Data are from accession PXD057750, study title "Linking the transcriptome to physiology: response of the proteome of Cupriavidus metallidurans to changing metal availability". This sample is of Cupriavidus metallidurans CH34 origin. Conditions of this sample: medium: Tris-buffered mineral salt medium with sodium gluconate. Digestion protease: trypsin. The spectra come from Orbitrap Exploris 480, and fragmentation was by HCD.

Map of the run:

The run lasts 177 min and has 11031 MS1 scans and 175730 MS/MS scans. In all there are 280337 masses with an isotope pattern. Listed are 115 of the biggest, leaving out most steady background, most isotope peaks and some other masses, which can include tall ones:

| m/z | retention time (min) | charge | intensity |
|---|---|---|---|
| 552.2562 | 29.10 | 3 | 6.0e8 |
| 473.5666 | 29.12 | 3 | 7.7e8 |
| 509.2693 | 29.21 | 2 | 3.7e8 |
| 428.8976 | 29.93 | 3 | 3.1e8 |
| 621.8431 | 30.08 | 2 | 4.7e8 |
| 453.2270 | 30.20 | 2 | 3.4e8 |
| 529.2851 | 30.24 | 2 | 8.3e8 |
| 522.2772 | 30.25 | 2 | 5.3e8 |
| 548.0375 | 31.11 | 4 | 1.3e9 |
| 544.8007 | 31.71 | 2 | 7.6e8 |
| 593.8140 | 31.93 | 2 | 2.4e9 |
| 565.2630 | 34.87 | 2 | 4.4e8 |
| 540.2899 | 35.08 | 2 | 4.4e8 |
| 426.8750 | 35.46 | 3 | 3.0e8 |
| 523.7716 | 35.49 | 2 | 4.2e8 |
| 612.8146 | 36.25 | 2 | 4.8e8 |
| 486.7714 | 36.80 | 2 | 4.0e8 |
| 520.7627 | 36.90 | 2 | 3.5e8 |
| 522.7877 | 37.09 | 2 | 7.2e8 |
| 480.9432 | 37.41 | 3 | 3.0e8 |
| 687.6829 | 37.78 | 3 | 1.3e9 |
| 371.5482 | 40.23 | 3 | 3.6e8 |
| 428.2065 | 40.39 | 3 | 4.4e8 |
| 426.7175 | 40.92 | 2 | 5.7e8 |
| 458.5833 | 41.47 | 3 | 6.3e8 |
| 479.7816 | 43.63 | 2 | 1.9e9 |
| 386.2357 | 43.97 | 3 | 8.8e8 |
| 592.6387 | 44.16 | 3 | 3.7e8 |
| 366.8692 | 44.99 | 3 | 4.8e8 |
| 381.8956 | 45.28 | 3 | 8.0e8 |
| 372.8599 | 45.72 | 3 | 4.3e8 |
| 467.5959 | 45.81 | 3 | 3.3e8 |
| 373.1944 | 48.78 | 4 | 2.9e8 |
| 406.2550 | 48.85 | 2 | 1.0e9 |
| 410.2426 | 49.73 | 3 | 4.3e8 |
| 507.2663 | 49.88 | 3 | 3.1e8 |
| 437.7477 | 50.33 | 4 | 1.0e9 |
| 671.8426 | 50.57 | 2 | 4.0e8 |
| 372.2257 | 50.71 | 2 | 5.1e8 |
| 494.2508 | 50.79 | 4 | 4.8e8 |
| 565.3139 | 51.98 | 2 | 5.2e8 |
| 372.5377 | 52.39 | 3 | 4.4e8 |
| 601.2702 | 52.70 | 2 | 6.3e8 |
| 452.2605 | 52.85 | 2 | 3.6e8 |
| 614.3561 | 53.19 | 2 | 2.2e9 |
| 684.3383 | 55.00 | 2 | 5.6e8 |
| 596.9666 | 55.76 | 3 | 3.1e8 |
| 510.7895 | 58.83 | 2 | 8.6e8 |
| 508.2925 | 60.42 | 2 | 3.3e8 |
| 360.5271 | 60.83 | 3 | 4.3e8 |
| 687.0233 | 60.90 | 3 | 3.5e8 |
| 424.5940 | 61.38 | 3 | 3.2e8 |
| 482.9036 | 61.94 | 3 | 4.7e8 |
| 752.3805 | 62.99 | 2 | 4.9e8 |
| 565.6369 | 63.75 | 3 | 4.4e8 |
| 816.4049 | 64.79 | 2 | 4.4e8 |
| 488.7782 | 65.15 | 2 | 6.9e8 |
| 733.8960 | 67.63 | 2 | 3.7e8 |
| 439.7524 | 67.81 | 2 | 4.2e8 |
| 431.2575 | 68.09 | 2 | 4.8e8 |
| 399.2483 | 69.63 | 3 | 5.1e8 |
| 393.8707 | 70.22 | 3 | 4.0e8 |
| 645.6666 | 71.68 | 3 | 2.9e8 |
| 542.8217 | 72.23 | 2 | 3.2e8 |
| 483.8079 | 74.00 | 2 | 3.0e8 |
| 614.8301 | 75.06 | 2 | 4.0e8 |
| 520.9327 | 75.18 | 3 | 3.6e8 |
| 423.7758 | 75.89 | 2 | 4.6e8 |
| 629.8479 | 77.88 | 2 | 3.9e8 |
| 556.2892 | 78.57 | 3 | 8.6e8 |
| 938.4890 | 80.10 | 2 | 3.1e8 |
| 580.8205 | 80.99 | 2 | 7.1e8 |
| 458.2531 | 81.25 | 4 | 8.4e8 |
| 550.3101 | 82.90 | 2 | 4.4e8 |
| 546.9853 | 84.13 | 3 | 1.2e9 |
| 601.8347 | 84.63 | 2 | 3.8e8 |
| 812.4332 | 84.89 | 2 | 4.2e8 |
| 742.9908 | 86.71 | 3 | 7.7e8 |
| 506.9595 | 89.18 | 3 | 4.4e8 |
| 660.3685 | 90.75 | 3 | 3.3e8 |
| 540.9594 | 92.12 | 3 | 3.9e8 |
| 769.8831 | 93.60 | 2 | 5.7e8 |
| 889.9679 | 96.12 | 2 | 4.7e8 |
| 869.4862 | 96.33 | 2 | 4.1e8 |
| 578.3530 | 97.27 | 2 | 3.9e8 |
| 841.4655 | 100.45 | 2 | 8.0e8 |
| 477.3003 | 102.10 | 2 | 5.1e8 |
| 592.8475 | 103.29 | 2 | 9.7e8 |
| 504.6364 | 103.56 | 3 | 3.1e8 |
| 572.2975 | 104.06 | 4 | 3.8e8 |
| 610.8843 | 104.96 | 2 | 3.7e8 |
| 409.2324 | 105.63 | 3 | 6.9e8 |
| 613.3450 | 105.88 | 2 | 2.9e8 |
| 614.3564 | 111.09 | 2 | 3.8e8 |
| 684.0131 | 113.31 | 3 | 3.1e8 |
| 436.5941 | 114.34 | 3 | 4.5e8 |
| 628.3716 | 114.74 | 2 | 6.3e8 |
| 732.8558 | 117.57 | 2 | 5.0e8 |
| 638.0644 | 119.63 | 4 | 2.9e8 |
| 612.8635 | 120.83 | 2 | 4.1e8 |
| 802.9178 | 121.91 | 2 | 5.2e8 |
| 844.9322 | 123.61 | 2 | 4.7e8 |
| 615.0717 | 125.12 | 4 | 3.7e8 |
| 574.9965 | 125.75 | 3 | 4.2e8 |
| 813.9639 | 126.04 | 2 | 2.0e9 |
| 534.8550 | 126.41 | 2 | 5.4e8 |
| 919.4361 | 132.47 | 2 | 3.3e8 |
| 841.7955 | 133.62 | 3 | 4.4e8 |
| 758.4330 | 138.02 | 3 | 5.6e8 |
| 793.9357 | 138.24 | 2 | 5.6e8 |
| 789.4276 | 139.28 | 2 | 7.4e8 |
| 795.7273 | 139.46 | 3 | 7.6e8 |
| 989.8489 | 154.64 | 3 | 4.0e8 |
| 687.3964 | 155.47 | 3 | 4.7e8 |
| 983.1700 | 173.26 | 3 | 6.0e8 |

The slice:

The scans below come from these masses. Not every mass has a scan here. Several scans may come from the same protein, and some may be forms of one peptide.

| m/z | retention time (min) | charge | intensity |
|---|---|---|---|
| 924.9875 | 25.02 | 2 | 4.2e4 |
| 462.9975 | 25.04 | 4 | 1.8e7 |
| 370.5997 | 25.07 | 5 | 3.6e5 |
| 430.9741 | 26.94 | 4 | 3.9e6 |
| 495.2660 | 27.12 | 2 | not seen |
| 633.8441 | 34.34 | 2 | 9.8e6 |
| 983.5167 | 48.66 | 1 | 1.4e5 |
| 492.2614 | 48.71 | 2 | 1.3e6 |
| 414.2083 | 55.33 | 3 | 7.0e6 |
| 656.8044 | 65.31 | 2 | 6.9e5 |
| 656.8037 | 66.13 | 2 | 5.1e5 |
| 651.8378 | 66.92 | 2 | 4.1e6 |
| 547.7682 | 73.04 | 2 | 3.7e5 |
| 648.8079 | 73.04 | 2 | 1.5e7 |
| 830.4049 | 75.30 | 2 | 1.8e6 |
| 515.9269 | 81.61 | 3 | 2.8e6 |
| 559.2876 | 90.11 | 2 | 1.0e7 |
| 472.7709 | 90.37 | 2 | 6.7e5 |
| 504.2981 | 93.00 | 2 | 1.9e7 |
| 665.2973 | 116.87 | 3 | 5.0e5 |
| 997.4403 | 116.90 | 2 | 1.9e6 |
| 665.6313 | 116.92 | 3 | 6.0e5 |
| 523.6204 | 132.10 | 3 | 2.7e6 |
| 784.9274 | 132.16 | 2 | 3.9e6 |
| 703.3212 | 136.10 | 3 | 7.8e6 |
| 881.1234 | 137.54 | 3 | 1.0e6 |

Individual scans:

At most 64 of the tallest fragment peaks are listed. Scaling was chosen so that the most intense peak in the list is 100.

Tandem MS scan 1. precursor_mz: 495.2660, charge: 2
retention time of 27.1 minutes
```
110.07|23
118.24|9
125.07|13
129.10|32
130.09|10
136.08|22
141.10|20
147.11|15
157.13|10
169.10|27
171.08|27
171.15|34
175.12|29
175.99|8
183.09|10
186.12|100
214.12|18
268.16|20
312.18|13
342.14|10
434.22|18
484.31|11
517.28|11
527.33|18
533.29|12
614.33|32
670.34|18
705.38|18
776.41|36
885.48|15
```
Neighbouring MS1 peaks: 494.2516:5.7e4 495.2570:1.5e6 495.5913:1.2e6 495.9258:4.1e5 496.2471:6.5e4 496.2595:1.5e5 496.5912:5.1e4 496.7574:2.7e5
Assigned peaks:
ion	m/z
y_1 +K	147.11
y_4 +TGE	434.22
y_5 +V	533.29
y_7 +TA	705.38
y_8 +A	776.41
b_2 +NV	214.12
y_1-H2O	129.10
y_1-NH3	130.09
a_2	186.12
Possible identities:
* NVATAVTGEK 90%
Source protein: ABC-type sugar transporter, periplasmic component, probable sugar binding (Rmet_2229, Q1LL68)

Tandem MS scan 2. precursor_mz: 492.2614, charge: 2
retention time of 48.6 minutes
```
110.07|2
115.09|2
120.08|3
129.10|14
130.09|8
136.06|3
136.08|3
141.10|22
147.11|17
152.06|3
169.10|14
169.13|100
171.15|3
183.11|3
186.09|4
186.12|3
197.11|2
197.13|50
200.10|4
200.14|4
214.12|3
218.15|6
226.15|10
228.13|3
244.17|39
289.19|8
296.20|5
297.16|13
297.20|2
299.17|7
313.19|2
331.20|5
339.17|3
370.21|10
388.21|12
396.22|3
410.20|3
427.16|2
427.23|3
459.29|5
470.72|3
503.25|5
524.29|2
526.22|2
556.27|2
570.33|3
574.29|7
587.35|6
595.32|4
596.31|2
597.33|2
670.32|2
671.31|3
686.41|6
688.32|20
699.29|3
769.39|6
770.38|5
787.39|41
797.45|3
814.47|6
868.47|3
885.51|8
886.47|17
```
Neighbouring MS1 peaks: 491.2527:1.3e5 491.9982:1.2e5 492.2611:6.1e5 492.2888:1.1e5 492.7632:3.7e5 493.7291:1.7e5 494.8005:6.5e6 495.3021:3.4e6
Assigned peaks:
ion	m/z
y_1 +K	147.11
y_2 +P	244.17
y_3 +S	331.20
y_4 +G	388.21
y_5 +D	503.25
y_6 +A	574.29
y_7 +N	688.32
y_8 +V	787.39
y_9 +V	886.47
b_2 +PV	197.13
b_3 +V	296.20
b_6 +NAD	596.31
y_1-H2O	129.10
y_1-NH3	130.09
y_2-H2O	226.15
y_3-H2O	313.19
y_4-H2O	370.21
y_6-H2O	556.27
y_7-H2O	670.32
y_7-NH3	671.31
y_8-H2O	769.39
y_8-NH3	770.38
a_2	169.13
internal NA	186.09
internal VN-CO	186.12
internal VN	214.12
Possible identities:
* PVVNADGSPK 99%
Source protein: ABC-type sugar transporter, periplasmic component, probable sugar binding (Rmet_2229, Q1LL68)

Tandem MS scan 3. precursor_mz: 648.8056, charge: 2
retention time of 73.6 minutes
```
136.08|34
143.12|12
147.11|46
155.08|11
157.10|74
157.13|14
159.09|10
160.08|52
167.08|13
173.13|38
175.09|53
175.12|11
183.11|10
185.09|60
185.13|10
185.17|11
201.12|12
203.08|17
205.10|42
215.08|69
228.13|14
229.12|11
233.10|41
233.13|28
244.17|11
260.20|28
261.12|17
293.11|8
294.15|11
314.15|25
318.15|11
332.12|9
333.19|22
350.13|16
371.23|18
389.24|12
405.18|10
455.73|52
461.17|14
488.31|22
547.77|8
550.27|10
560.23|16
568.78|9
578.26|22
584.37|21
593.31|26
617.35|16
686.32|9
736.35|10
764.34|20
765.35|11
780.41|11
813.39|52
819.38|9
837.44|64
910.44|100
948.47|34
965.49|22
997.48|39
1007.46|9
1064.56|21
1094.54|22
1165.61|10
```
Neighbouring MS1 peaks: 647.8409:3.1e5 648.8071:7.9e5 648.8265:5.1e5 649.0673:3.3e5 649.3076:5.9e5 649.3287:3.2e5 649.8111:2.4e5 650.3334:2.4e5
Assigned peaks:
ion	m/z
y_1 +K	147.11
y_2 +W	333.19
y_4 +PY	593.31
y_6 +YG	813.39
y_7 +P	910.44
y_7++	455.73
y_8 +S	997.48
y_9 +P	1094.54
y_9++	547.77
b_2 +MA	203.08
a_2	175.09
internal PYG	318.15
internal SPYG	405.18
internal PYGPY	578.26
internal PYGPYW	764.34
imm(Y)	136.08
imm(W)	159.09
Possible identities:
* MAPSPYGPYWK 99%
Source protein: ABC-type sugar transporter, periplasmic component, probable sugar binding (Rmet_2229, Q1LL68)
Probable co-eluting peptide: MTVQGYEVELK/2 at m/z 648.83, with b_2 233.10, y_2 260.20, y_3 389.24, y_4 488.31, y_5 617.35, y_6 780.41, y_7 837.44, y_8 965.49, y_9 1064.56, y_10 1165.61

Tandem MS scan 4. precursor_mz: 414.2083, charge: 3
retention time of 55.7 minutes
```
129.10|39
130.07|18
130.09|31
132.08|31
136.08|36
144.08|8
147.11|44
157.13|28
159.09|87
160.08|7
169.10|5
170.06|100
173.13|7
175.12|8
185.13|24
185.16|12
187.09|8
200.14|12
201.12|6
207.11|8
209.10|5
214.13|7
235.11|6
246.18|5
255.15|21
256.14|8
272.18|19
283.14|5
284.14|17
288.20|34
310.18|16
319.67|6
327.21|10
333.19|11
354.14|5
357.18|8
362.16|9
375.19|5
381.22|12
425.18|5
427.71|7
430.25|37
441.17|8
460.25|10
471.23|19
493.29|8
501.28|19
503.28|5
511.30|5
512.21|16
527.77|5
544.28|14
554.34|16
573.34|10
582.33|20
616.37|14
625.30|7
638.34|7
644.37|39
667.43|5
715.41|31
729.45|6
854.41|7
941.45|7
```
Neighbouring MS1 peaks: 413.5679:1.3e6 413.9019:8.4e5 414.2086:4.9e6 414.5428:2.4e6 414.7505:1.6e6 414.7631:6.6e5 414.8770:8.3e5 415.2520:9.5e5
Assigned peaks:
ion	m/z
y_1 +K	147.11
y_2 +W	333.19
y_3 +P	430.25
y_4 +A	501.28
y_5 +H	638.34
y_5++	319.67
y_7 +SE	854.41
y_7++	427.71
y_8 +S	941.45
y_8++	471.23
y_9++ +L	527.77
y_1-H2O	129.10
y_1-NH3	130.09
y_3-NH3++	207.11
y_6-H2O++	375.19
a_2	272.18
internal SEH	354.14
internal SEHA	425.18
internal SSEH	441.17
imm(W)	159.09
Possible identities:
* WLSSEHAPWK 99%
Source protein: ABC-type sugar transporter, periplasmic component, probable sugar binding (Rmet_2229, Q1LL68)
Probable co-eluting peptide: GRLPSALYAYK/3 at m/z 413.57, with b_2 214.13, y_2 310.18, b_3 327.21, y_3 381.22, b_5 511.30, y_4 544.28, b_6 582.33

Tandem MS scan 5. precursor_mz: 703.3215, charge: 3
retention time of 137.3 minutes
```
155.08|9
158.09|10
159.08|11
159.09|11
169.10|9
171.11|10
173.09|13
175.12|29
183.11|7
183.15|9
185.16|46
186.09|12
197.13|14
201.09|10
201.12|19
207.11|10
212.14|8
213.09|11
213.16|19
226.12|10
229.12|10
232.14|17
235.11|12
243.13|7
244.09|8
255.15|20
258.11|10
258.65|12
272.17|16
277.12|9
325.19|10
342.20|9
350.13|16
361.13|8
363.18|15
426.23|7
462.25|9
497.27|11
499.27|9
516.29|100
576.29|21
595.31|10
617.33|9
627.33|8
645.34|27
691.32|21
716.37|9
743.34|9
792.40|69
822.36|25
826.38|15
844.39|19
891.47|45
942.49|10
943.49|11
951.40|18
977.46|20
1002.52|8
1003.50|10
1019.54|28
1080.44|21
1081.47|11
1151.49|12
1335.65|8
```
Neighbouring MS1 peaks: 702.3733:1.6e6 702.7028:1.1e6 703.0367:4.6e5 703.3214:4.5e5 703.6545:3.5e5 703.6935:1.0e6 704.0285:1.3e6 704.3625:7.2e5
Assigned peaks:
ion	m/z
y_1 +R	175.12
y_2 +G	232.14
y_3 +M	363.18
y_4 +V	462.25
y_5 +N	576.29
y_6 +D	691.32
y_7 +M	822.36
y_8 +E	951.40
y_9 +E	1080.44
y_10 +A	1151.49
b_4	426.23
b_5 +A	497.27
b_7 +MD	743.34
b_8 +T	844.39
y_1-NH3	158.09
b_8-H2O	826.38
a_2	171.11
internal PQV	325.19
Possible identities:
* TPQVAMDTLAEEMDNVMGR 99%
Source protein: ABC-type sugar transporter, periplasmic component, probable sugar binding (Rmet_2229, Q1LL68)
Probable co-eluting peptide: LVEAGFSASDIQVFEPFPR/3 at m/z 703.69, with b_2 213.16, y_2 272.17, b_3 342.20, y_4 516.29, y_5 645.34, y_6 792.40, y_7 891.47, b_10 977.46

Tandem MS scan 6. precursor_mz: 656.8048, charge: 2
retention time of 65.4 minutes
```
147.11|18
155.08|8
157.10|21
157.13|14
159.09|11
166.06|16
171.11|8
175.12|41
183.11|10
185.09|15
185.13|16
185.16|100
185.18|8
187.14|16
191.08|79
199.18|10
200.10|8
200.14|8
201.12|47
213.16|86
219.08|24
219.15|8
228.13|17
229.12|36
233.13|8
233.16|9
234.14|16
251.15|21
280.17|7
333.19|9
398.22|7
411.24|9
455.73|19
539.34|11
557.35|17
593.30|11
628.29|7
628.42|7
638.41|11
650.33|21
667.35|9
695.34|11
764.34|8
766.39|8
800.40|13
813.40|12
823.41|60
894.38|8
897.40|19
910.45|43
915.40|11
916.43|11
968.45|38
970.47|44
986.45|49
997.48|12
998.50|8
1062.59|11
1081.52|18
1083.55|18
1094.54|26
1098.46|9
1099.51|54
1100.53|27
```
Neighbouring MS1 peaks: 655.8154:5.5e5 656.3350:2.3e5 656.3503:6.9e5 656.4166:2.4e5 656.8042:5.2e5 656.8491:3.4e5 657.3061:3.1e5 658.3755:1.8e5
Relative to scan 3, the neutral mass is about 16.00 Da heavier. Recurring here: scan 3's y_1, y_2, y_4, y_6, y_7, y_7++, y_8 and y_9. Shifted by that mass: scan 3's b_2 to 219.08.
Assigned peaks:
ion	m/z
y_1 +K	147.11
y_2 +W	333.19
y_4 +PY	593.30
y_5 +G	650.33
y_6 +Y	813.40
y_7 +P	910.45
y_7++	455.73
y_8 +S	997.48
y_9 +P	1094.54
b_2 +M[Oxidation]A	219.08
b_2-CH4SO	155.08
a_2	191.08
internal PYGPYW	764.34
imm(W)	159.09
Possible identities:
* M[Oxidation]APSPYGPYWK 99%
Source protein: ABC-type sugar transporter, periplasmic component, probable sugar binding (Rmet_2229, Q1LL68)

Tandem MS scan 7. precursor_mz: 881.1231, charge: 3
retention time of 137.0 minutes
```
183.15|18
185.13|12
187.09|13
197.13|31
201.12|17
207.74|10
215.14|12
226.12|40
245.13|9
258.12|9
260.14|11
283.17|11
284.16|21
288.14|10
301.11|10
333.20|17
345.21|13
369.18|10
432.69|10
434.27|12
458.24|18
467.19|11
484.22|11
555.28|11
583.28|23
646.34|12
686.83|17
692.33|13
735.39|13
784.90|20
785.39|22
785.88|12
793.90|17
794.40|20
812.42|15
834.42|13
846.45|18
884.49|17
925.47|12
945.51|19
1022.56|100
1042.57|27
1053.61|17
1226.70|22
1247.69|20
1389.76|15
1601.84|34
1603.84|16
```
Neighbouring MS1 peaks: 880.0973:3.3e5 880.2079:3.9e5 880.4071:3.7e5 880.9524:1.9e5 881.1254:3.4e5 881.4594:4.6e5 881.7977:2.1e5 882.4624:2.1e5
Assigned peaks:
ion	m/z
y_2 +WK	333.20
y_3++ +W	260.14
y_9	1226.70
y_10 +Y	1389.76
y_12 +PD	1601.84
b_4	458.24
b_5 +P	555.28
Possible identities:
* VAWTPTGNNVPDYPK[Carbamidomethyl]LAQLWWK 35%
Source protein: ABC-type sugar transporter, periplasmic component, probable sugar binding (Rmet_2229, Q1LL68), if the peptide is right

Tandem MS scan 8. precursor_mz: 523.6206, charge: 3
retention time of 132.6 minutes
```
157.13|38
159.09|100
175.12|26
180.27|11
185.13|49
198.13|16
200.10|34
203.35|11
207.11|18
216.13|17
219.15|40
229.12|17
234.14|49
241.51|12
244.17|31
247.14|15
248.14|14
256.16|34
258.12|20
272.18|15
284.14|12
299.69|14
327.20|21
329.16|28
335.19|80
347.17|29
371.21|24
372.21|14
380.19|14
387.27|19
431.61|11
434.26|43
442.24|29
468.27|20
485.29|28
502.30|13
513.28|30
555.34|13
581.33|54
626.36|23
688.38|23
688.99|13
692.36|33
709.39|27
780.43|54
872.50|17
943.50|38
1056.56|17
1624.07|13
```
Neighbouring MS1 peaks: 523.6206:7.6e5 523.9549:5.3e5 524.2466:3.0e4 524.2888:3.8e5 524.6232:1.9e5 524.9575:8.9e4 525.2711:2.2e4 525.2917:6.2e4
Assigned peaks:
ion	m/z
y_2 +SK	234.14
y_3 +T	335.19
y_4 +V	434.26
y_5 +F	581.33
y_6 +Q	709.39
y_7 +A	780.43
y_8 +Y	943.50
y_9 +L	1056.56
b_2 +LA	185.13
b_3 +A	256.16
b_4 +A	327.20
b_5 +W	513.28
b_6 +L	626.36
y_2-H2O	216.13
y_6-NH3	692.36
a_2	157.13
a_5	485.29
internal AQ	200.10
internal FV-CO	219.15
internal FV	247.14
internal AW	258.12
internal AAW	329.16
internal AQF	347.17
internal AWL	371.21
internal AAWL	442.24
imm(W)	159.09
Possible identities:
* LAAAWLYAQFVTSK 99%
Source protein: ABC-type sugar transporter, periplasmic component, probable sugar binding (Rmet_2229, Q1LL68)

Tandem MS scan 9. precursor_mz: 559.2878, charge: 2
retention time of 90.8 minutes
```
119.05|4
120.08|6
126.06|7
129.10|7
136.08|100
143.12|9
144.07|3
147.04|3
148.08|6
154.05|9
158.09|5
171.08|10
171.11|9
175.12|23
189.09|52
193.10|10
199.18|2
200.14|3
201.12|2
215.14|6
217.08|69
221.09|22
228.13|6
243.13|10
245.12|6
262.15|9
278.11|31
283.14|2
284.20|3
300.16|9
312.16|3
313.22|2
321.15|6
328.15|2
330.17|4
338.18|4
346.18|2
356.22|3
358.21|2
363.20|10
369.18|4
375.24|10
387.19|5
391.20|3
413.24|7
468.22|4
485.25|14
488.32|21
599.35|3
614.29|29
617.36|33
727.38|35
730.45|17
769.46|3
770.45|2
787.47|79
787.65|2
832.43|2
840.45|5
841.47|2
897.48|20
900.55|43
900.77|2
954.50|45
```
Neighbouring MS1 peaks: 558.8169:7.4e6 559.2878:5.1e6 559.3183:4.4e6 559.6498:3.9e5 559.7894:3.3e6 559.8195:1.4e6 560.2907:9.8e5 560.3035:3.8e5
Assigned peaks:
ion	m/z
y_1 +R	175.12
y_2 +Y	338.18
y_3 +F	485.25
y_4 +E	614.29
y_5 +I	727.38
y_7 +GL	897.48
y_8 +G	954.50
b_2 +YG	221.09
b_3 +G	278.11
b_4 +L	391.20
y_1-NH3	158.09
y_2-NH3	321.15
y_3-NH3	468.22
a_2	193.10
a_4	363.20
internal GL-CO	143.12
internal GL	171.11
internal IE-CO	215.14
internal GGL	228.13
internal IE	243.13
internal GLI	284.20
internal LIE	356.22
internal GLIE	413.24
imm(F)	120.08
imm(Y)	136.08
Possible identities:
* YGGLIEFYR 99%
Source protein: ABC-type sugar transporter, periplasmic component, probable sugar binding (Rmet_2229, Q1LL68)
Probable co-eluting peptide: SELGLELISR/2 at m/z 558.82, with b_2 217.08, y_2 262.15, b_3 330.17, y_3 375.24, b_4 387.19, y_4 488.32, y_5 617.36, y_6 730.45, y_7 787.47, y_8 900.55

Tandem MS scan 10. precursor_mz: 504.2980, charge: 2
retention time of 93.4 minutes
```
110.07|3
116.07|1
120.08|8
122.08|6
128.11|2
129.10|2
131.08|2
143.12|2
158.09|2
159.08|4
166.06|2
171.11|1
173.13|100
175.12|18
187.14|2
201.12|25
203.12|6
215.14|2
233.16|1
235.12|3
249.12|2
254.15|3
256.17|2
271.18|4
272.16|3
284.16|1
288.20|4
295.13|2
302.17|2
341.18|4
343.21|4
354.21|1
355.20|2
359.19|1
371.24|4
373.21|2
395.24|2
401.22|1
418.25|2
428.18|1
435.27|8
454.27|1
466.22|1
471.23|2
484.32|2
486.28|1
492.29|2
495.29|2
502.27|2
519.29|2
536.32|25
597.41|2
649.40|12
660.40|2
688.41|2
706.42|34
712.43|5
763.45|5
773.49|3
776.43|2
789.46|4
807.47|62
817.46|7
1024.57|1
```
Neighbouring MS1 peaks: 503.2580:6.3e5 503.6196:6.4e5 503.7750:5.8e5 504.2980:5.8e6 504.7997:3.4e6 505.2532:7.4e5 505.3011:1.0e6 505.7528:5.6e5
Assigned peaks:
ion	m/z
y_1 +R	175.12
y_2 +I	288.20
y_3 +F	435.27
y_4 +T	536.32
y_5 +L	649.40
y_6 +G	706.42
y_7 +T	807.47
b_2 +SL	201.12
b_3 +T	302.17
b_4 +G	359.19
y_1-NH3	158.09
y_2-NH3	271.18
y_3-NH3	418.25
y_4-NH3	519.29
y_6-H2O	688.41
y_7-H2O	789.46
y_7-H2O++	395.24
b_3-H2O	284.16
b_4-H2O	341.18
b_5-H2O	454.27
a_2	173.13
prec-H2O++	495.29
internal TG-CO	131.08
internal GL-CO	143.12
internal TG	159.08
internal GL	171.11
internal LT-CO	187.14
internal LT	215.14
internal TF	249.12
internal LTG-H2O	254.15
internal LTG	272.16
internal TGLT	373.21
imm(F)	120.08
Possible identities:
* SLTGLTFIR 99%
Source protein: ABC-type sugar transporter, periplasmic component, probable sugar binding (Rmet_2229, Q1LL68)

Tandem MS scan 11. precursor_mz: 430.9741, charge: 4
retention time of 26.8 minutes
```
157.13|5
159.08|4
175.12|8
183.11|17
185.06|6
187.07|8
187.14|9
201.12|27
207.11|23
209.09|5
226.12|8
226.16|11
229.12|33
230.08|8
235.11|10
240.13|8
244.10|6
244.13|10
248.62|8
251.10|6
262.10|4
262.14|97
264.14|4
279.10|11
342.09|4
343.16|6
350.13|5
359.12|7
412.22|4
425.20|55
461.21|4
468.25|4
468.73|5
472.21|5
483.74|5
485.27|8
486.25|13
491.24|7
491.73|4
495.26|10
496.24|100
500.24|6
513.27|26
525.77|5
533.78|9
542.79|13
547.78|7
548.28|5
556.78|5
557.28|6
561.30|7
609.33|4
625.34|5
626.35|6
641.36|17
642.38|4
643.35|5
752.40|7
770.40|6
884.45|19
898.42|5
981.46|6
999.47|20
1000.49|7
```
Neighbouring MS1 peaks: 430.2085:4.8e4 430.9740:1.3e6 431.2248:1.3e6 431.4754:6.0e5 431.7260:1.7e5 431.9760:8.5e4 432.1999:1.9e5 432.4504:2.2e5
Assigned peaks:
ion	m/z
y_2 +DK	262.14
y_3 +Y	425.20
y_4 +A	496.24
y_4++	248.62
y_5 +I	609.33
y_10++	561.30
y_11++ +K	625.34
b_2 +LD	229.12
b_3 +N	343.16
b_4 +E	472.21
b_10++	556.78
y_2-H2O	244.13
b_10-H2O++	547.78
b_10-NH3++	548.28
a_2	201.12
internal GE-CO	159.08
internal GE	187.07
internal AY-CO	207.11
internal KP	226.16
internal DN	230.08
internal AY	235.11
internal YD-CO	251.10
internal YD	279.10
internal AYD	350.13
internal DNE	359.12
internal PKGE	412.22
internal PKGET	513.27
internal PKGETI	626.35
Possible identities:
* LDNEKPKGETIAYDK 99%
Source protein: ABC-type sugar transporter, periplasmic component, probable sugar binding (Rmet_2229, Q1LL68)

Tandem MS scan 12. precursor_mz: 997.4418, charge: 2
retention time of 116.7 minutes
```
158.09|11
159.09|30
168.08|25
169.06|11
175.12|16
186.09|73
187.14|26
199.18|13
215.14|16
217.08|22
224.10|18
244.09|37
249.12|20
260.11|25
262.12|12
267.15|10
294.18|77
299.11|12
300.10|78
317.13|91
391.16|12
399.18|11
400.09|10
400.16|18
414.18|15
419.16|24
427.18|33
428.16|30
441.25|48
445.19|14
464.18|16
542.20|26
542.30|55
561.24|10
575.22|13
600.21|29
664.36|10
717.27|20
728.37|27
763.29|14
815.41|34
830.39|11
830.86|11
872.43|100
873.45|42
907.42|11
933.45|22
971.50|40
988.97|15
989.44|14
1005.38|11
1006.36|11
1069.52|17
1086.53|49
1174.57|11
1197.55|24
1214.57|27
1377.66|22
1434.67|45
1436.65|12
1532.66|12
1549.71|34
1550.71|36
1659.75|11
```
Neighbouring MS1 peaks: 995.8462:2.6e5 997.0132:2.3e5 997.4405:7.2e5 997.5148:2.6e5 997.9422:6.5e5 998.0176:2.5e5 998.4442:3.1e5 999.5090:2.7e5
Assigned peaks:
ion	m/z
y_2 +FK	294.18
y_3 +F	441.25
y_4 +T	542.30
y_5 +W	728.37
y_6 +S	815.41
y_7 +G	872.43
y_8 +V	971.50
y_9 +D	1086.53
y_10 +Q	1214.57
y_11 +Y	1377.66
y_12 +G	1434.67
y_13 +N[Deamidated]	1549.71
b_2 +QG	186.09
b_3 +M	317.13
b_4 +Q	445.19
y_10-NH3	1197.55
y_13-NH3	1532.66
y_14-H2O	1659.75
y_14-H2O++	830.39
y_14-NH3++	830.86
b_2-H2O	168.08
b_2-NH3	169.06
b_3-H2O	299.11
b_3-NH3	300.10
b_4-H2O	427.18
b_4-NH3	428.16
b_5-H2O	542.20
b_6-NH3	600.21
b_9-H2O	1005.38
b_9-NH3	1006.36
a_2	158.09
internal QN[Deamidated]	244.09
internal TF	249.12
internal MQ	260.11
imm(W)	159.09
y_13 isotope	1550.71
Possible identities:
* QGMQN[Deamidated]GYQDVGSWTFFK 90%
Source protein: ABC-type sugar transporter, periplasmic component, probable sugar binding (Rmet_2229, Q1LL68)

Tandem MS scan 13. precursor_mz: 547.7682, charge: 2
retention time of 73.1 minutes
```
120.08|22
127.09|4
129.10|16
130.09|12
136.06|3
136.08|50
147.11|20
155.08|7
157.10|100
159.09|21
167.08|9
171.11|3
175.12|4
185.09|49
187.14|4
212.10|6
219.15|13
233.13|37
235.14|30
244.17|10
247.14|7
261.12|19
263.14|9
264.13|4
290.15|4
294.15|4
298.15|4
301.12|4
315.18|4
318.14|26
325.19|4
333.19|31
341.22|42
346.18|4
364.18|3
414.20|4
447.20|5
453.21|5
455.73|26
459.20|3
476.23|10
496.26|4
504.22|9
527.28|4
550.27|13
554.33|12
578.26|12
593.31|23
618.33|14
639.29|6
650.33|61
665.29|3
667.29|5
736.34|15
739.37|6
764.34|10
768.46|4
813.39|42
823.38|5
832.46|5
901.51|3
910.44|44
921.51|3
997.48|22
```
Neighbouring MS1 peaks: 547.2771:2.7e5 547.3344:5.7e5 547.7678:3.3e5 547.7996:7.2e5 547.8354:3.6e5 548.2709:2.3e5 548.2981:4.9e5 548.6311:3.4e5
Against scan 3, the neutral mass is about 202.07 Da lighter. The two peak together, so the shorter may have broken off the longer in the ion source. The peaks in common include that scan's y_1, y_2, y_4, y_6, y_7, y_7++ and y_8.
Assigned peaks:
ion	m/z
y_1 +K	147.11
y_2 +W	333.19
y_3 +Y	496.26
y_4 +P	593.31
y_5 +G	650.33
y_6 +Y	813.39
y_7 +P	910.44
y_7++	455.73
y_8 +S	997.48
b_2 +PS	185.09
y_1-H2O	129.10
y_1-NH3	130.09
y_2-H2O	315.18
b_2-H2O	167.08
b_3-H2O	264.13
a_2	157.10
internal GP-CO	127.09
internal GP	155.08
internal PY-CO	233.13
internal PY	261.12
internal PYG	318.14
internal PYW	447.20
internal GPYW	504.22
internal PYGPY	578.26
internal PYGPYW	764.34
imm(Y)	136.08
imm(W)	159.09
Possible identities:
* PSPYGPYWK 99%
Source protein: ABC-type sugar transporter, periplasmic component, probable sugar binding (Rmet_2229, Q1LL68)

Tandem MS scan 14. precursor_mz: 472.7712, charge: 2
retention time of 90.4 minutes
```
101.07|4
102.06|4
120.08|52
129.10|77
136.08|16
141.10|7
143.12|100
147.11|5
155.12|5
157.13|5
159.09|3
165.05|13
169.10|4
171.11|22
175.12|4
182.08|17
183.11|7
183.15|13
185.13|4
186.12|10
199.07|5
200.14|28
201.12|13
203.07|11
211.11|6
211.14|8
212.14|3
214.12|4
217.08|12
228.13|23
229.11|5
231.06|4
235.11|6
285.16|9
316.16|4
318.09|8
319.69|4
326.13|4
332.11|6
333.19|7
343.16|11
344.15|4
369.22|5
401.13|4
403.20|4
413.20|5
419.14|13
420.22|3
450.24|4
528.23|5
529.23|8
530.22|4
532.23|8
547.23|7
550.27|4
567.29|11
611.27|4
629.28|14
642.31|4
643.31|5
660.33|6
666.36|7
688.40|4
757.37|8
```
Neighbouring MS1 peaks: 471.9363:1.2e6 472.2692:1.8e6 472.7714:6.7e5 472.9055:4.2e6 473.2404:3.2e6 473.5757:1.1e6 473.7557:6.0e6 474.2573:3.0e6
Assigned peaks:
ion	m/z
y_1 +K	147.11
y_2 +W	333.19
b_2 +LA	185.13
y_1-H2O	129.10
y_2-NH3	316.16
a_2	157.13
imm(Q)	101.07
imm(W)	159.09
Possible identities:
* LAQLWWK 90%
Source protein: ABC-type sugar transporter, periplasmic component, probable sugar binding (Rmet_2229, Q1LL68)

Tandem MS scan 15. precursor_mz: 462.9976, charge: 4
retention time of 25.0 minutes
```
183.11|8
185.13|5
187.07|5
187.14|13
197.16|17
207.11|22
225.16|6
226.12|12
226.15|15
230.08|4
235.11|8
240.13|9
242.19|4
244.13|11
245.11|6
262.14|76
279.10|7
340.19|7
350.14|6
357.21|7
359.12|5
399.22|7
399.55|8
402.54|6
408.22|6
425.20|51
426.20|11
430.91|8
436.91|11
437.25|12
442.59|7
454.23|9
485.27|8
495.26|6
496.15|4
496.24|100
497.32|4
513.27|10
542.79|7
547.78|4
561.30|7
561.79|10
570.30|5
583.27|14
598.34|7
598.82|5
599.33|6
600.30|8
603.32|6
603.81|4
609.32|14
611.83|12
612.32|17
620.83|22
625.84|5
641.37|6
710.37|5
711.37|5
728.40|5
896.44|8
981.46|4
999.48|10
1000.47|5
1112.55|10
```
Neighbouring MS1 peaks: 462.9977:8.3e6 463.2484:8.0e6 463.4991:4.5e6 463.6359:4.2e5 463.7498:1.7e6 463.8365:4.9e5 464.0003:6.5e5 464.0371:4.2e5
Compared with scan 11, the neutral mass is about 128.09 Da heavier. Recurring here: scan 11's y_2, y_3, y_4, y_5 and y_10++. Shifted by that mass, divided by the ion's charge: that scan's b_2 to 357.21 (b_3 here), b_4 to 600.30 (b_5 here), b_10++ to 620.83 (b_11++ here).
Assigned peaks:
ion	m/z
y_2 +DK	262.14
y_3 +Y	425.20
y_4 +A	496.24
y_5 +I	609.32
y_6 +T	710.37
y_8 +GE	896.44
y_10++ +PK	561.30
b_2 +KL	242.19
b_3 +D	357.21
b_5 +NE	600.30
b_6 +K	728.40
b_10++	570.30
b_11++ +T	620.83
y_2-H2O	244.13
y_2-NH3	245.11
b_2-NH3	225.16
b_3-NH3	340.19
b_4-NH3	454.23
b_5-NH3	583.27
b_6-NH3	711.37
b_10-NH3++	561.79
b_11-H2O++	611.83
b_11-NH3++	612.32
internal IA	185.13
internal GE	187.07
internal AY-CO	207.11
internal KP	226.15
internal DN	230.08
internal AY	235.11
internal YD	279.10
internal AYD	350.14
internal DNE	359.12
internal PKGET	513.27
Possible identities:
* KLDNEKPKGETIAYDK 99%
Source protein: ABC-type sugar transporter, periplasmic component, probable sugar binding (Rmet_2229, Q1LL68)

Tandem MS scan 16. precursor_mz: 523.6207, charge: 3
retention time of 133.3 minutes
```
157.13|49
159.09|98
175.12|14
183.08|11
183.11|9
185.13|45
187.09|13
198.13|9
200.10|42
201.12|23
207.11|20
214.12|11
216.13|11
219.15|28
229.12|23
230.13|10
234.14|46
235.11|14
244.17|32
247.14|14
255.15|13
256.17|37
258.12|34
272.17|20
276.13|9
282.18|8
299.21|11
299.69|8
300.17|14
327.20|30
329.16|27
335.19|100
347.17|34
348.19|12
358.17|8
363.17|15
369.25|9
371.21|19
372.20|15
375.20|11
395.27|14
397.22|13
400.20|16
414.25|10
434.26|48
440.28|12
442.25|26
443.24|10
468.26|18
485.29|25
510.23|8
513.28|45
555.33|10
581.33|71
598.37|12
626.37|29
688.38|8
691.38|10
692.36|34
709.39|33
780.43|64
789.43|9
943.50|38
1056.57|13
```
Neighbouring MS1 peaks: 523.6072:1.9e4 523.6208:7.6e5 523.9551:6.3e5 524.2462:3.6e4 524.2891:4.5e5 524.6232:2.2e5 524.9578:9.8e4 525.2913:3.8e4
Same precursor as scan 8. The peaks in common include scan 8's y_2, y_3, y_4, y_5, y_6, y_7, y_8 and y_9.
Assigned peaks:
ion	m/z
y_2 +SK	234.14
y_3 +T	335.19
y_4 +V	434.26
y_5 +F	581.33
y_6 +Q	709.39
y_7 +A	780.43
y_8 +Y	943.50
y_9 +L	1056.57
b_2 +LA	185.13
b_3 +A	256.17
b_4 +A	327.20
b_5 +W	513.28
b_6 +L	626.37
b_7 +Y	789.43
y_2-H2O	216.13
y_3-H2O++	159.09
y_6-H2O	691.38
y_6-NH3	692.36
a_2	157.13
a_4	299.21
a_5	485.29
a_6	598.37
internal VT-H2O	183.11
internal AQ	200.10
internal VT	201.12
internal YA-CO	207.11
internal AAA	214.12
internal FV-CO	219.15
internal AW-CO	230.13
internal YA	235.11
internal FV	247.14
internal AW	258.12
internal WL-CO	272.17
internal QF	276.13
internal WL	300.17
internal AAW	329.16
internal AQF	347.17
internal LYA	348.19
internal YAQ	363.17
internal AWL	371.21
internal QFV	375.20
internal AAAW	400.20
internal AAWL	442.25
Possible identities:
* LAAAWLYAQFVTSK 99%
Source protein: ABC-type sugar transporter, periplasmic component, probable sugar binding (Rmet_2229, Q1LL68)

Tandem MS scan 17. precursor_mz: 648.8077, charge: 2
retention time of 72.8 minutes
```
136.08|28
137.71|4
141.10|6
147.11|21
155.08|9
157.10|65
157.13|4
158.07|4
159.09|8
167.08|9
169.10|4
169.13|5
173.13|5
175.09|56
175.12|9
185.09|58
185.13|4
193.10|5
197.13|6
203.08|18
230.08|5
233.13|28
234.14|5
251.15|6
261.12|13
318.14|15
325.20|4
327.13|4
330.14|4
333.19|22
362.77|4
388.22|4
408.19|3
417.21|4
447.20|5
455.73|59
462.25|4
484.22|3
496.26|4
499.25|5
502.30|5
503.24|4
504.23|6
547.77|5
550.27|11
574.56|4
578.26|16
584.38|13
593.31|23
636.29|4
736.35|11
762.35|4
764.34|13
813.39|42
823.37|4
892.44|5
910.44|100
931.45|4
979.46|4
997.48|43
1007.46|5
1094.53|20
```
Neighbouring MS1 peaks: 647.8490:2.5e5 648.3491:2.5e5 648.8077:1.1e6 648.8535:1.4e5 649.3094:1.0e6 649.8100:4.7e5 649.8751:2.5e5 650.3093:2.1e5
The same precursor as scan 3. Shared peaks include scan 3's y_2, y_4, y_6, y_7, y_7++, y_8, y_9 and y_9++.
Assigned peaks:
ion	m/z
y_1 +K	147.11
y_2 +W	333.19
y_3 +Y	496.26
y_4 +P	593.31
y_6 +YG	813.39
y_7 +P	910.44
y_7++	455.73
y_8 +S	997.48
y_8++	499.25
y_9 +P	1094.53
y_9++	547.77
b_2 +MA	203.08
b_5 +PSP	484.22
y_8-H2O	979.46
a_2	175.09
internal AP-CO	141.10
internal GP	155.08
internal PS-CO	157.10
internal PS-H2O	167.08
internal AP	169.10
internal PS	185.09
internal PY-CO	233.13
internal PY	261.12
internal PYG	318.14
internal PYW	447.20
internal GPYW	504.23
internal PYGPY	578.26
internal PYGPYW	764.34
imm(Y)	136.08
imm(W)	159.09
Possible identities:
* MAPSPYGPYWK 99%
Source protein: ABC-type sugar transporter, periplasmic component, probable sugar binding (Rmet_2229, Q1LL68)

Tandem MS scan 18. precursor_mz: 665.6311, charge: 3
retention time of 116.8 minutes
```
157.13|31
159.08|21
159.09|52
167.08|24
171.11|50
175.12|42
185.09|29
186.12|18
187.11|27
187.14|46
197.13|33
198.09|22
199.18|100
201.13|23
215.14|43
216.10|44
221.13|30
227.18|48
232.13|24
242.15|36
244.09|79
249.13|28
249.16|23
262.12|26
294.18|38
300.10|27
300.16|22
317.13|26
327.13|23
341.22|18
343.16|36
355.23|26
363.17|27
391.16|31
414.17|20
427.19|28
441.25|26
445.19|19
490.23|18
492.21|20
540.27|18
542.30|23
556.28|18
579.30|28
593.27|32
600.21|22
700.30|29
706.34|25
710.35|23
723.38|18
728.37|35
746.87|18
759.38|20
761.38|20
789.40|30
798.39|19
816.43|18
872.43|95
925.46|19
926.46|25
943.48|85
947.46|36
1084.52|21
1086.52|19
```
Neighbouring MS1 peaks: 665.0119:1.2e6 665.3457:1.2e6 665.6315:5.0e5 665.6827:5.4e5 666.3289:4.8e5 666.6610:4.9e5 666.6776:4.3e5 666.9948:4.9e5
Assigned peaks:
ion	m/z
y_2 +FK	294.18
y_3 +F	441.25
y_3++	221.13
y_4 +T	542.30
y_5 +W	728.37
y_7 +GS	872.43
y_9 +DV	1086.52
b_3 +QGM	317.13
b_4 +Q	445.19
y_6-NH3	798.39
b_3-NH3	300.10
b_6-NH3	600.21
internal QDV	343.16
imm(W)	159.09
Possible identities:
* QGMQN[Deamidated]GYQDVGSWTFFK as its M+1 isotope 85%
Source protein: ABC-type sugar transporter, periplasmic component, probable sugar binding (Rmet_2229, Q1LL68)

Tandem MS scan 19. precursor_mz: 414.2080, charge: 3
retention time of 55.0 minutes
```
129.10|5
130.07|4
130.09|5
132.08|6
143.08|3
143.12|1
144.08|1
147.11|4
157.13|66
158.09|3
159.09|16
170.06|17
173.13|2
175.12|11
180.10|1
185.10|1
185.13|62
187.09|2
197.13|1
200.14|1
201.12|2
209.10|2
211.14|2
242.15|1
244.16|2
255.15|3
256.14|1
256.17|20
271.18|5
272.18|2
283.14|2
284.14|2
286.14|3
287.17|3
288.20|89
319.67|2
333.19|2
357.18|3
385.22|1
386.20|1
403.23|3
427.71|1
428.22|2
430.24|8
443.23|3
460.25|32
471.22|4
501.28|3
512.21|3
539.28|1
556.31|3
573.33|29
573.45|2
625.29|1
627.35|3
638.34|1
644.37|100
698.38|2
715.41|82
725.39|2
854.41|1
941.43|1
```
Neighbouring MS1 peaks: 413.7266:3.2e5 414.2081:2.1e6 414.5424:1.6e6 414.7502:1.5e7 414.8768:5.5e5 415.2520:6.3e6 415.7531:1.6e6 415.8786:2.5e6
The same precursor as scan 4. The peaks in common include scan 4's y_3, y_4, y_5, y_5++, y_7, y_7++, y_8 and y_8++.
Assigned peaks:
ion	m/z
y_1 +K	147.11
y_2 +W	333.19
y_3 +P	430.24
y_4 +A	501.28
y_5 +H	638.34
y_5++	319.67
y_7 +SE	854.41
y_7++	427.71
y_8 +S	941.43
y_8++	471.22
y_1-H2O	129.10
y_1-NH3	130.09
a_2	272.18
imm(W)	159.09
Possible identities:
* WLSSEHAPWK 90%
Source protein: ABC-type sugar transporter, periplasmic component, probable sugar binding (Rmet_2229, Q1LL68)

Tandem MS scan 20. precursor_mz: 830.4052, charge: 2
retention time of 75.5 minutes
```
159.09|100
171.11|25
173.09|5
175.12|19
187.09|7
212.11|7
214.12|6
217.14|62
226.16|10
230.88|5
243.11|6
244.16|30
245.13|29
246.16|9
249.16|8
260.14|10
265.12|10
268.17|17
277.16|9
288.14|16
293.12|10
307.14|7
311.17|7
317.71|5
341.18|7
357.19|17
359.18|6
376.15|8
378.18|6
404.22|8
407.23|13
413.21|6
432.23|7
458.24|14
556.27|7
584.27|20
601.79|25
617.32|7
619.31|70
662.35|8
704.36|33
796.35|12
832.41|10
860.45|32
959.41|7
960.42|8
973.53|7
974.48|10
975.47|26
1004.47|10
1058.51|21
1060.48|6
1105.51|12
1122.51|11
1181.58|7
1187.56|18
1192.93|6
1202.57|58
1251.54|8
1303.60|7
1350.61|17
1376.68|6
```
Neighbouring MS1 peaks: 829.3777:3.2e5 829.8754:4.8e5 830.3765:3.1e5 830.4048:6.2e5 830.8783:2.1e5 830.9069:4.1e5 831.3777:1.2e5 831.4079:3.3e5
Assigned peaks:
ion	m/z
y_2 +PK	244.16
y_3 +Y	407.23
y_5 +PD	619.31
y_7 +NV	832.41
y_9 +GN[Deamidated]	1004.47
y_10 +T	1105.51
y_11 +P	1202.57
y_11++	601.79
y_12 +T	1303.60
b_2 +VA	171.11
b_3 +W	357.19
b_4 +T	458.24
y_2-H2O	226.16
internal NVP	311.17
internal PDY	376.15
internal PTGN[Deamidated]NV	584.27
imm(W)	159.09
Possible identities:
* VAWTPTGN[Deamidated]NVPDYPK 80%
* VAWTPTGNN[Deamidated]VPDYPK 15%
Source protein: ABC-type sugar transporter, periplasmic component, probable sugar binding (Rmet_2229, Q1LL68)

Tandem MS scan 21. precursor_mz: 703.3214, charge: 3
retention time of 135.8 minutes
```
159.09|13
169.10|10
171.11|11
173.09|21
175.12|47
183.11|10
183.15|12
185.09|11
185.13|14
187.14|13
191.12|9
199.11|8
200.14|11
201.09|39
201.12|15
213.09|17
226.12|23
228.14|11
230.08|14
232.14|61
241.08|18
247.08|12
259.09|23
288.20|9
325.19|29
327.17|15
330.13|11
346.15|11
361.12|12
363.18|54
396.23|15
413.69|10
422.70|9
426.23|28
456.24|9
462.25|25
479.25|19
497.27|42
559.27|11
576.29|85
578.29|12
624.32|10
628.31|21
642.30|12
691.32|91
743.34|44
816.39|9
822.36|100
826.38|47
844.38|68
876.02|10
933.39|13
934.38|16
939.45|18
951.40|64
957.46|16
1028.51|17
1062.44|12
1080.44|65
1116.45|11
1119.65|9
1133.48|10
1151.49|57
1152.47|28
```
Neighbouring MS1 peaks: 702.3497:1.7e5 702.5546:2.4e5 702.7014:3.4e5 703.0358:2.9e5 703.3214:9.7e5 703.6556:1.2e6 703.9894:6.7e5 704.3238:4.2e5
The same precursor as scan 5, but 2 min earlier. The peaks in common include that scan's y_3, y_4, y_5, y_6, y_7, y_8, y_9 and y_10.
Assigned peaks:
ion	m/z
y_1 +R	175.12
y_2 +G	232.14
y_3 +M	363.18
y_4 +V	462.25
y_5 +N	576.29
y_6 +D	691.32
y_7 +M	822.36
y_8 +E	951.40
y_9 +E	1080.44
y_10 +A	1151.49
b_2 +TP	199.11
b_3 +Q	327.17
b_4 +V	426.23
b_5 +A	497.27
b_6 +M	628.31
b_7 +D	743.34
b_8 +T	844.38
b_9 +L	957.46
b_10 +A	1028.51
y_3-NH3	346.15
y_5-NH3	559.27
y_8-H2O	933.39
y_9-H2O	1062.44
b_8-H2O	826.38
b_9-H2O	939.45
a_2	171.11
a_8	816.39
internal AE-CO	173.09
internal LA	185.13
internal QV-CO	200.14
internal AE	201.09
internal PQ	226.12
internal QV	228.14
internal DN	230.08
internal EE-H2O	241.08
internal MD	247.08
internal EE	259.09
internal PQV	325.19
internal AEE	330.13
internal MDN	361.12
internal PQVA	396.23
Possible identities:
* TPQVAMDTLAEEMDNVMGR 98%
Source protein: ABC-type sugar transporter, periplasmic component, probable sugar binding (Rmet_2229, Q1LL68)

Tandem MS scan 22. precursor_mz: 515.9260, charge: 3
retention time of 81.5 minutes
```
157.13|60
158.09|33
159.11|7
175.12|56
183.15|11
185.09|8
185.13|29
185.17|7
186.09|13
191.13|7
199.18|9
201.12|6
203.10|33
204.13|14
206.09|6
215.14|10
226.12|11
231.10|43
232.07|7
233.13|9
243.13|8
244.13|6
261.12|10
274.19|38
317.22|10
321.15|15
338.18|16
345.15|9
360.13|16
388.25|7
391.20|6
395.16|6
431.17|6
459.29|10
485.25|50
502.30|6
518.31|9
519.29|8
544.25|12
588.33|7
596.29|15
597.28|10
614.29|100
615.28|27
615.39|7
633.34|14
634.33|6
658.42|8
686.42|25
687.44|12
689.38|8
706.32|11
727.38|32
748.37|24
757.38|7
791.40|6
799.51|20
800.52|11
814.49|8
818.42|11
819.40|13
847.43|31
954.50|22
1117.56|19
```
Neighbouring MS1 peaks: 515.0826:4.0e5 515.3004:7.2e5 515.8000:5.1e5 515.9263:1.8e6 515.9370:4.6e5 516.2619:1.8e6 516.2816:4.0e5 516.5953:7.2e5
Compared with scan 9, the neutral mass is about 428.20 Da heavier. Shared peaks include scan 9's y_1, y_2, y_3, y_4, y_5 and y_8. Shifted by that mass: that scan's b_3 to 706.32 (b_7 here), b_4 to 819.40 (b_8 here).
Assigned peaks:
ion	m/z
y_1 +R	175.12
y_2 +Y	338.18
y_3 +F	485.25
y_4 +E	614.29
y_5 +I	727.38
y_8 +GGL	954.50
y_9 +Y	1117.56
b_2 +NA	186.09
b_7	706.32
b_8 +L	819.40
y_2-NH3	321.15
y_4-H2O	596.29
b_7-NH3++	345.15
a_2	158.09
a_8	791.40
internal YGGL	391.20
Possible identities:
* NADKYGGLIEFYR 99%
Source protein: ABC-type sugar transporter, periplasmic component, probable sugar binding (Rmet_2229, Q1LL68)

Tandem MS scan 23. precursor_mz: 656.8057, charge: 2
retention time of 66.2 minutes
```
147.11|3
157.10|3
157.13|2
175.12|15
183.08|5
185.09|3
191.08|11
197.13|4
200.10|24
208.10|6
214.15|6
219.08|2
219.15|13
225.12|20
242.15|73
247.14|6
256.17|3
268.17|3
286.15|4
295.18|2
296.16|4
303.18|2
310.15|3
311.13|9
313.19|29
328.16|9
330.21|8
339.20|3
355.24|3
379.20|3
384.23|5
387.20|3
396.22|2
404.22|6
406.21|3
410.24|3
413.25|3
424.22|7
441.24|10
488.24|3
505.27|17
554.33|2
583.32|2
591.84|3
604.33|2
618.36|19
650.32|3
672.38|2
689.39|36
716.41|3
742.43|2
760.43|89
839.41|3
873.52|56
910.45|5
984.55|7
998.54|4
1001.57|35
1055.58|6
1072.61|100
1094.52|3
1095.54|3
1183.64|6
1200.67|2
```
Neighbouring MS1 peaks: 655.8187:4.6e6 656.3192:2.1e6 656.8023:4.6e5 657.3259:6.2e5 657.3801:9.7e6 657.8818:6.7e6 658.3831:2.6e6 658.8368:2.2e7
Same precursor as scan 6. Shared peaks include that scan's b_2, y_1, y_5, y_7 and y_9.
Assigned peaks:
ion	m/z
y_1 +K	147.11
y_5	650.32
y_7 +PY	910.45
y_9 +PS	1094.52
b_2 +M[Oxidation]A	219.08
a_2	191.08
Possible identities:
* M[Oxidation]APSPYGPYWK 90%
Source protein: ABC-type sugar transporter, periplasmic component, probable sugar binding (Rmet_2229, Q1LL68)
Probable co-eluting peptide: LQAQIAALTTQR/2 at m/z 657.38, with y_1 175.12, b_2 242.15, y_2 303.18, b_3 313.19, y_3 404.22, b_4 441.24, y_4 505.27, y_5 618.36, y_6 689.39, y_7 760.43, y_8 873.52, y_9 1001.57, y_10 1072.61, y_11 1200.67

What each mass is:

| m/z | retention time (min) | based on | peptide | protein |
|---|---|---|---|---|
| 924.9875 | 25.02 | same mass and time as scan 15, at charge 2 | KLDNEKPKGETIAYDK | ABC-type sugar transporter, periplasmic component, probable sugar binding (Q1LL68) |
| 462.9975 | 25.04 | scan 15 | KLDNEKPKGETIAYDK | ABC-type sugar transporter, periplasmic component, probable sugar binding (Q1LL68) |
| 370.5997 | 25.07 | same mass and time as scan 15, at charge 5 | KLDNEKPKGETIAYDK | ABC-type sugar transporter, periplasmic component, probable sugar binding (Q1LL68) |
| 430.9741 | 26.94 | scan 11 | LDNEKPKGETIAYDK | ABC-type sugar transporter, periplasmic component, probable sugar binding (Q1LL68) |
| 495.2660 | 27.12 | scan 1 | NVATAVTGEK | ABC-type sugar transporter, periplasmic component, probable sugar binding (Q1LL68) |
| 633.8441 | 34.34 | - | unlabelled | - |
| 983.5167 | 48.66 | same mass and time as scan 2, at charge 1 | PVVNADGSPK | ABC-type sugar transporter, periplasmic component, probable sugar binding (Q1LL68) |
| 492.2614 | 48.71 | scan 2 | PVVNADGSPK | ABC-type sugar transporter, periplasmic component, probable sugar binding (Q1LL68) |
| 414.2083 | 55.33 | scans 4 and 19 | WLSSEHAPWK | ABC-type sugar transporter, periplasmic component, probable sugar binding (Q1LL68) |
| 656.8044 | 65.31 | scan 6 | M[Oxidation]APSPYGPYWK | ABC-type sugar transporter, periplasmic component, probable sugar binding (Q1LL68) |
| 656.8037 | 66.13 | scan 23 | M[Oxidation]APSPYGPYWK | ABC-type sugar transporter, periplasmic component, probable sugar binding (Q1LL68) |
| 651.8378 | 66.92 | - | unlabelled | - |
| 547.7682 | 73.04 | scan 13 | PSPYGPYWK | ABC-type sugar transporter, periplasmic component, probable sugar binding (Q1LL68) |
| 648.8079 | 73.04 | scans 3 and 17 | MAPSPYGPYWK | ABC-type sugar transporter, periplasmic component, probable sugar binding (Q1LL68) |
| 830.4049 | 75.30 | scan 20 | VAWTPTGN[Deamidated]NVPDYPK (site uncertain) | ABC-type sugar transporter, periplasmic component, probable sugar binding (Q1LL68) |
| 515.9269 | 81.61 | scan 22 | NADKYGGLIEFYR | ABC-type sugar transporter, periplasmic component, probable sugar binding (Q1LL68) |
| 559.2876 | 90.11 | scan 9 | YGGLIEFYR | ABC-type sugar transporter, periplasmic component, probable sugar binding (Q1LL68) |
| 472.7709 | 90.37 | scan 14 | LAQLWWK | ABC-type sugar transporter, periplasmic component, probable sugar binding (Q1LL68) |
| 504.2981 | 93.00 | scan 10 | SLTGLTFIR | ABC-type sugar transporter, periplasmic component, probable sugar binding (Q1LL68) |
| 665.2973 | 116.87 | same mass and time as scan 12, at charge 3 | QGMQN[Deamidated]GYQDVGSWTFFK | ABC-type sugar transporter, periplasmic component, probable sugar binding (Q1LL68) |
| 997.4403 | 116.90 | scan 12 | QGMQN[Deamidated]GYQDVGSWTFFK | ABC-type sugar transporter, periplasmic component, probable sugar binding (Q1LL68) |
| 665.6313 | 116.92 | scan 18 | QGMQN[Deamidated]GYQDVGSWTFFK as its M+1 isotope | ABC-type sugar transporter, periplasmic component, probable sugar binding (Q1LL68) |
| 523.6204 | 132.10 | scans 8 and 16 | LAAAWLYAQFVTSK | ABC-type sugar transporter, periplasmic component, probable sugar binding (Q1LL68) |
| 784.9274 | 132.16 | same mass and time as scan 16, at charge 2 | LAAAWLYAQFVTSK | ABC-type sugar transporter, periplasmic component, probable sugar binding (Q1LL68) |
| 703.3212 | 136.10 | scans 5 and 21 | TPQVAMDTLAEEMDNVMGR | ABC-type sugar transporter, periplasmic component, probable sugar binding (Q1LL68) |
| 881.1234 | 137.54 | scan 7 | VAWTPTGNNVPDYPK[Carbamidomethyl]LAQLWWK (only a guess) | ABC-type sugar transporter, periplasmic component, probable sugar binding (Q1LL68), if the peptide is right |

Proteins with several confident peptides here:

- Scans 1, 2, 3, 4, 5, 6, 8, 9, 10, 11, 12, 13, 14, 15, 16, 17, 18, 19, 20, 21, 22 and 23: 15 peptides of ABC-type sugar transporter, periplasmic component, probable sugar binding (Rmet_2229, Q1LL68). These scans cover residues 369-378, 381-408, 415-428, 435-443, 455-467, 472-522 and 544-569 of its 580 residues. Scan 7 may belong here too.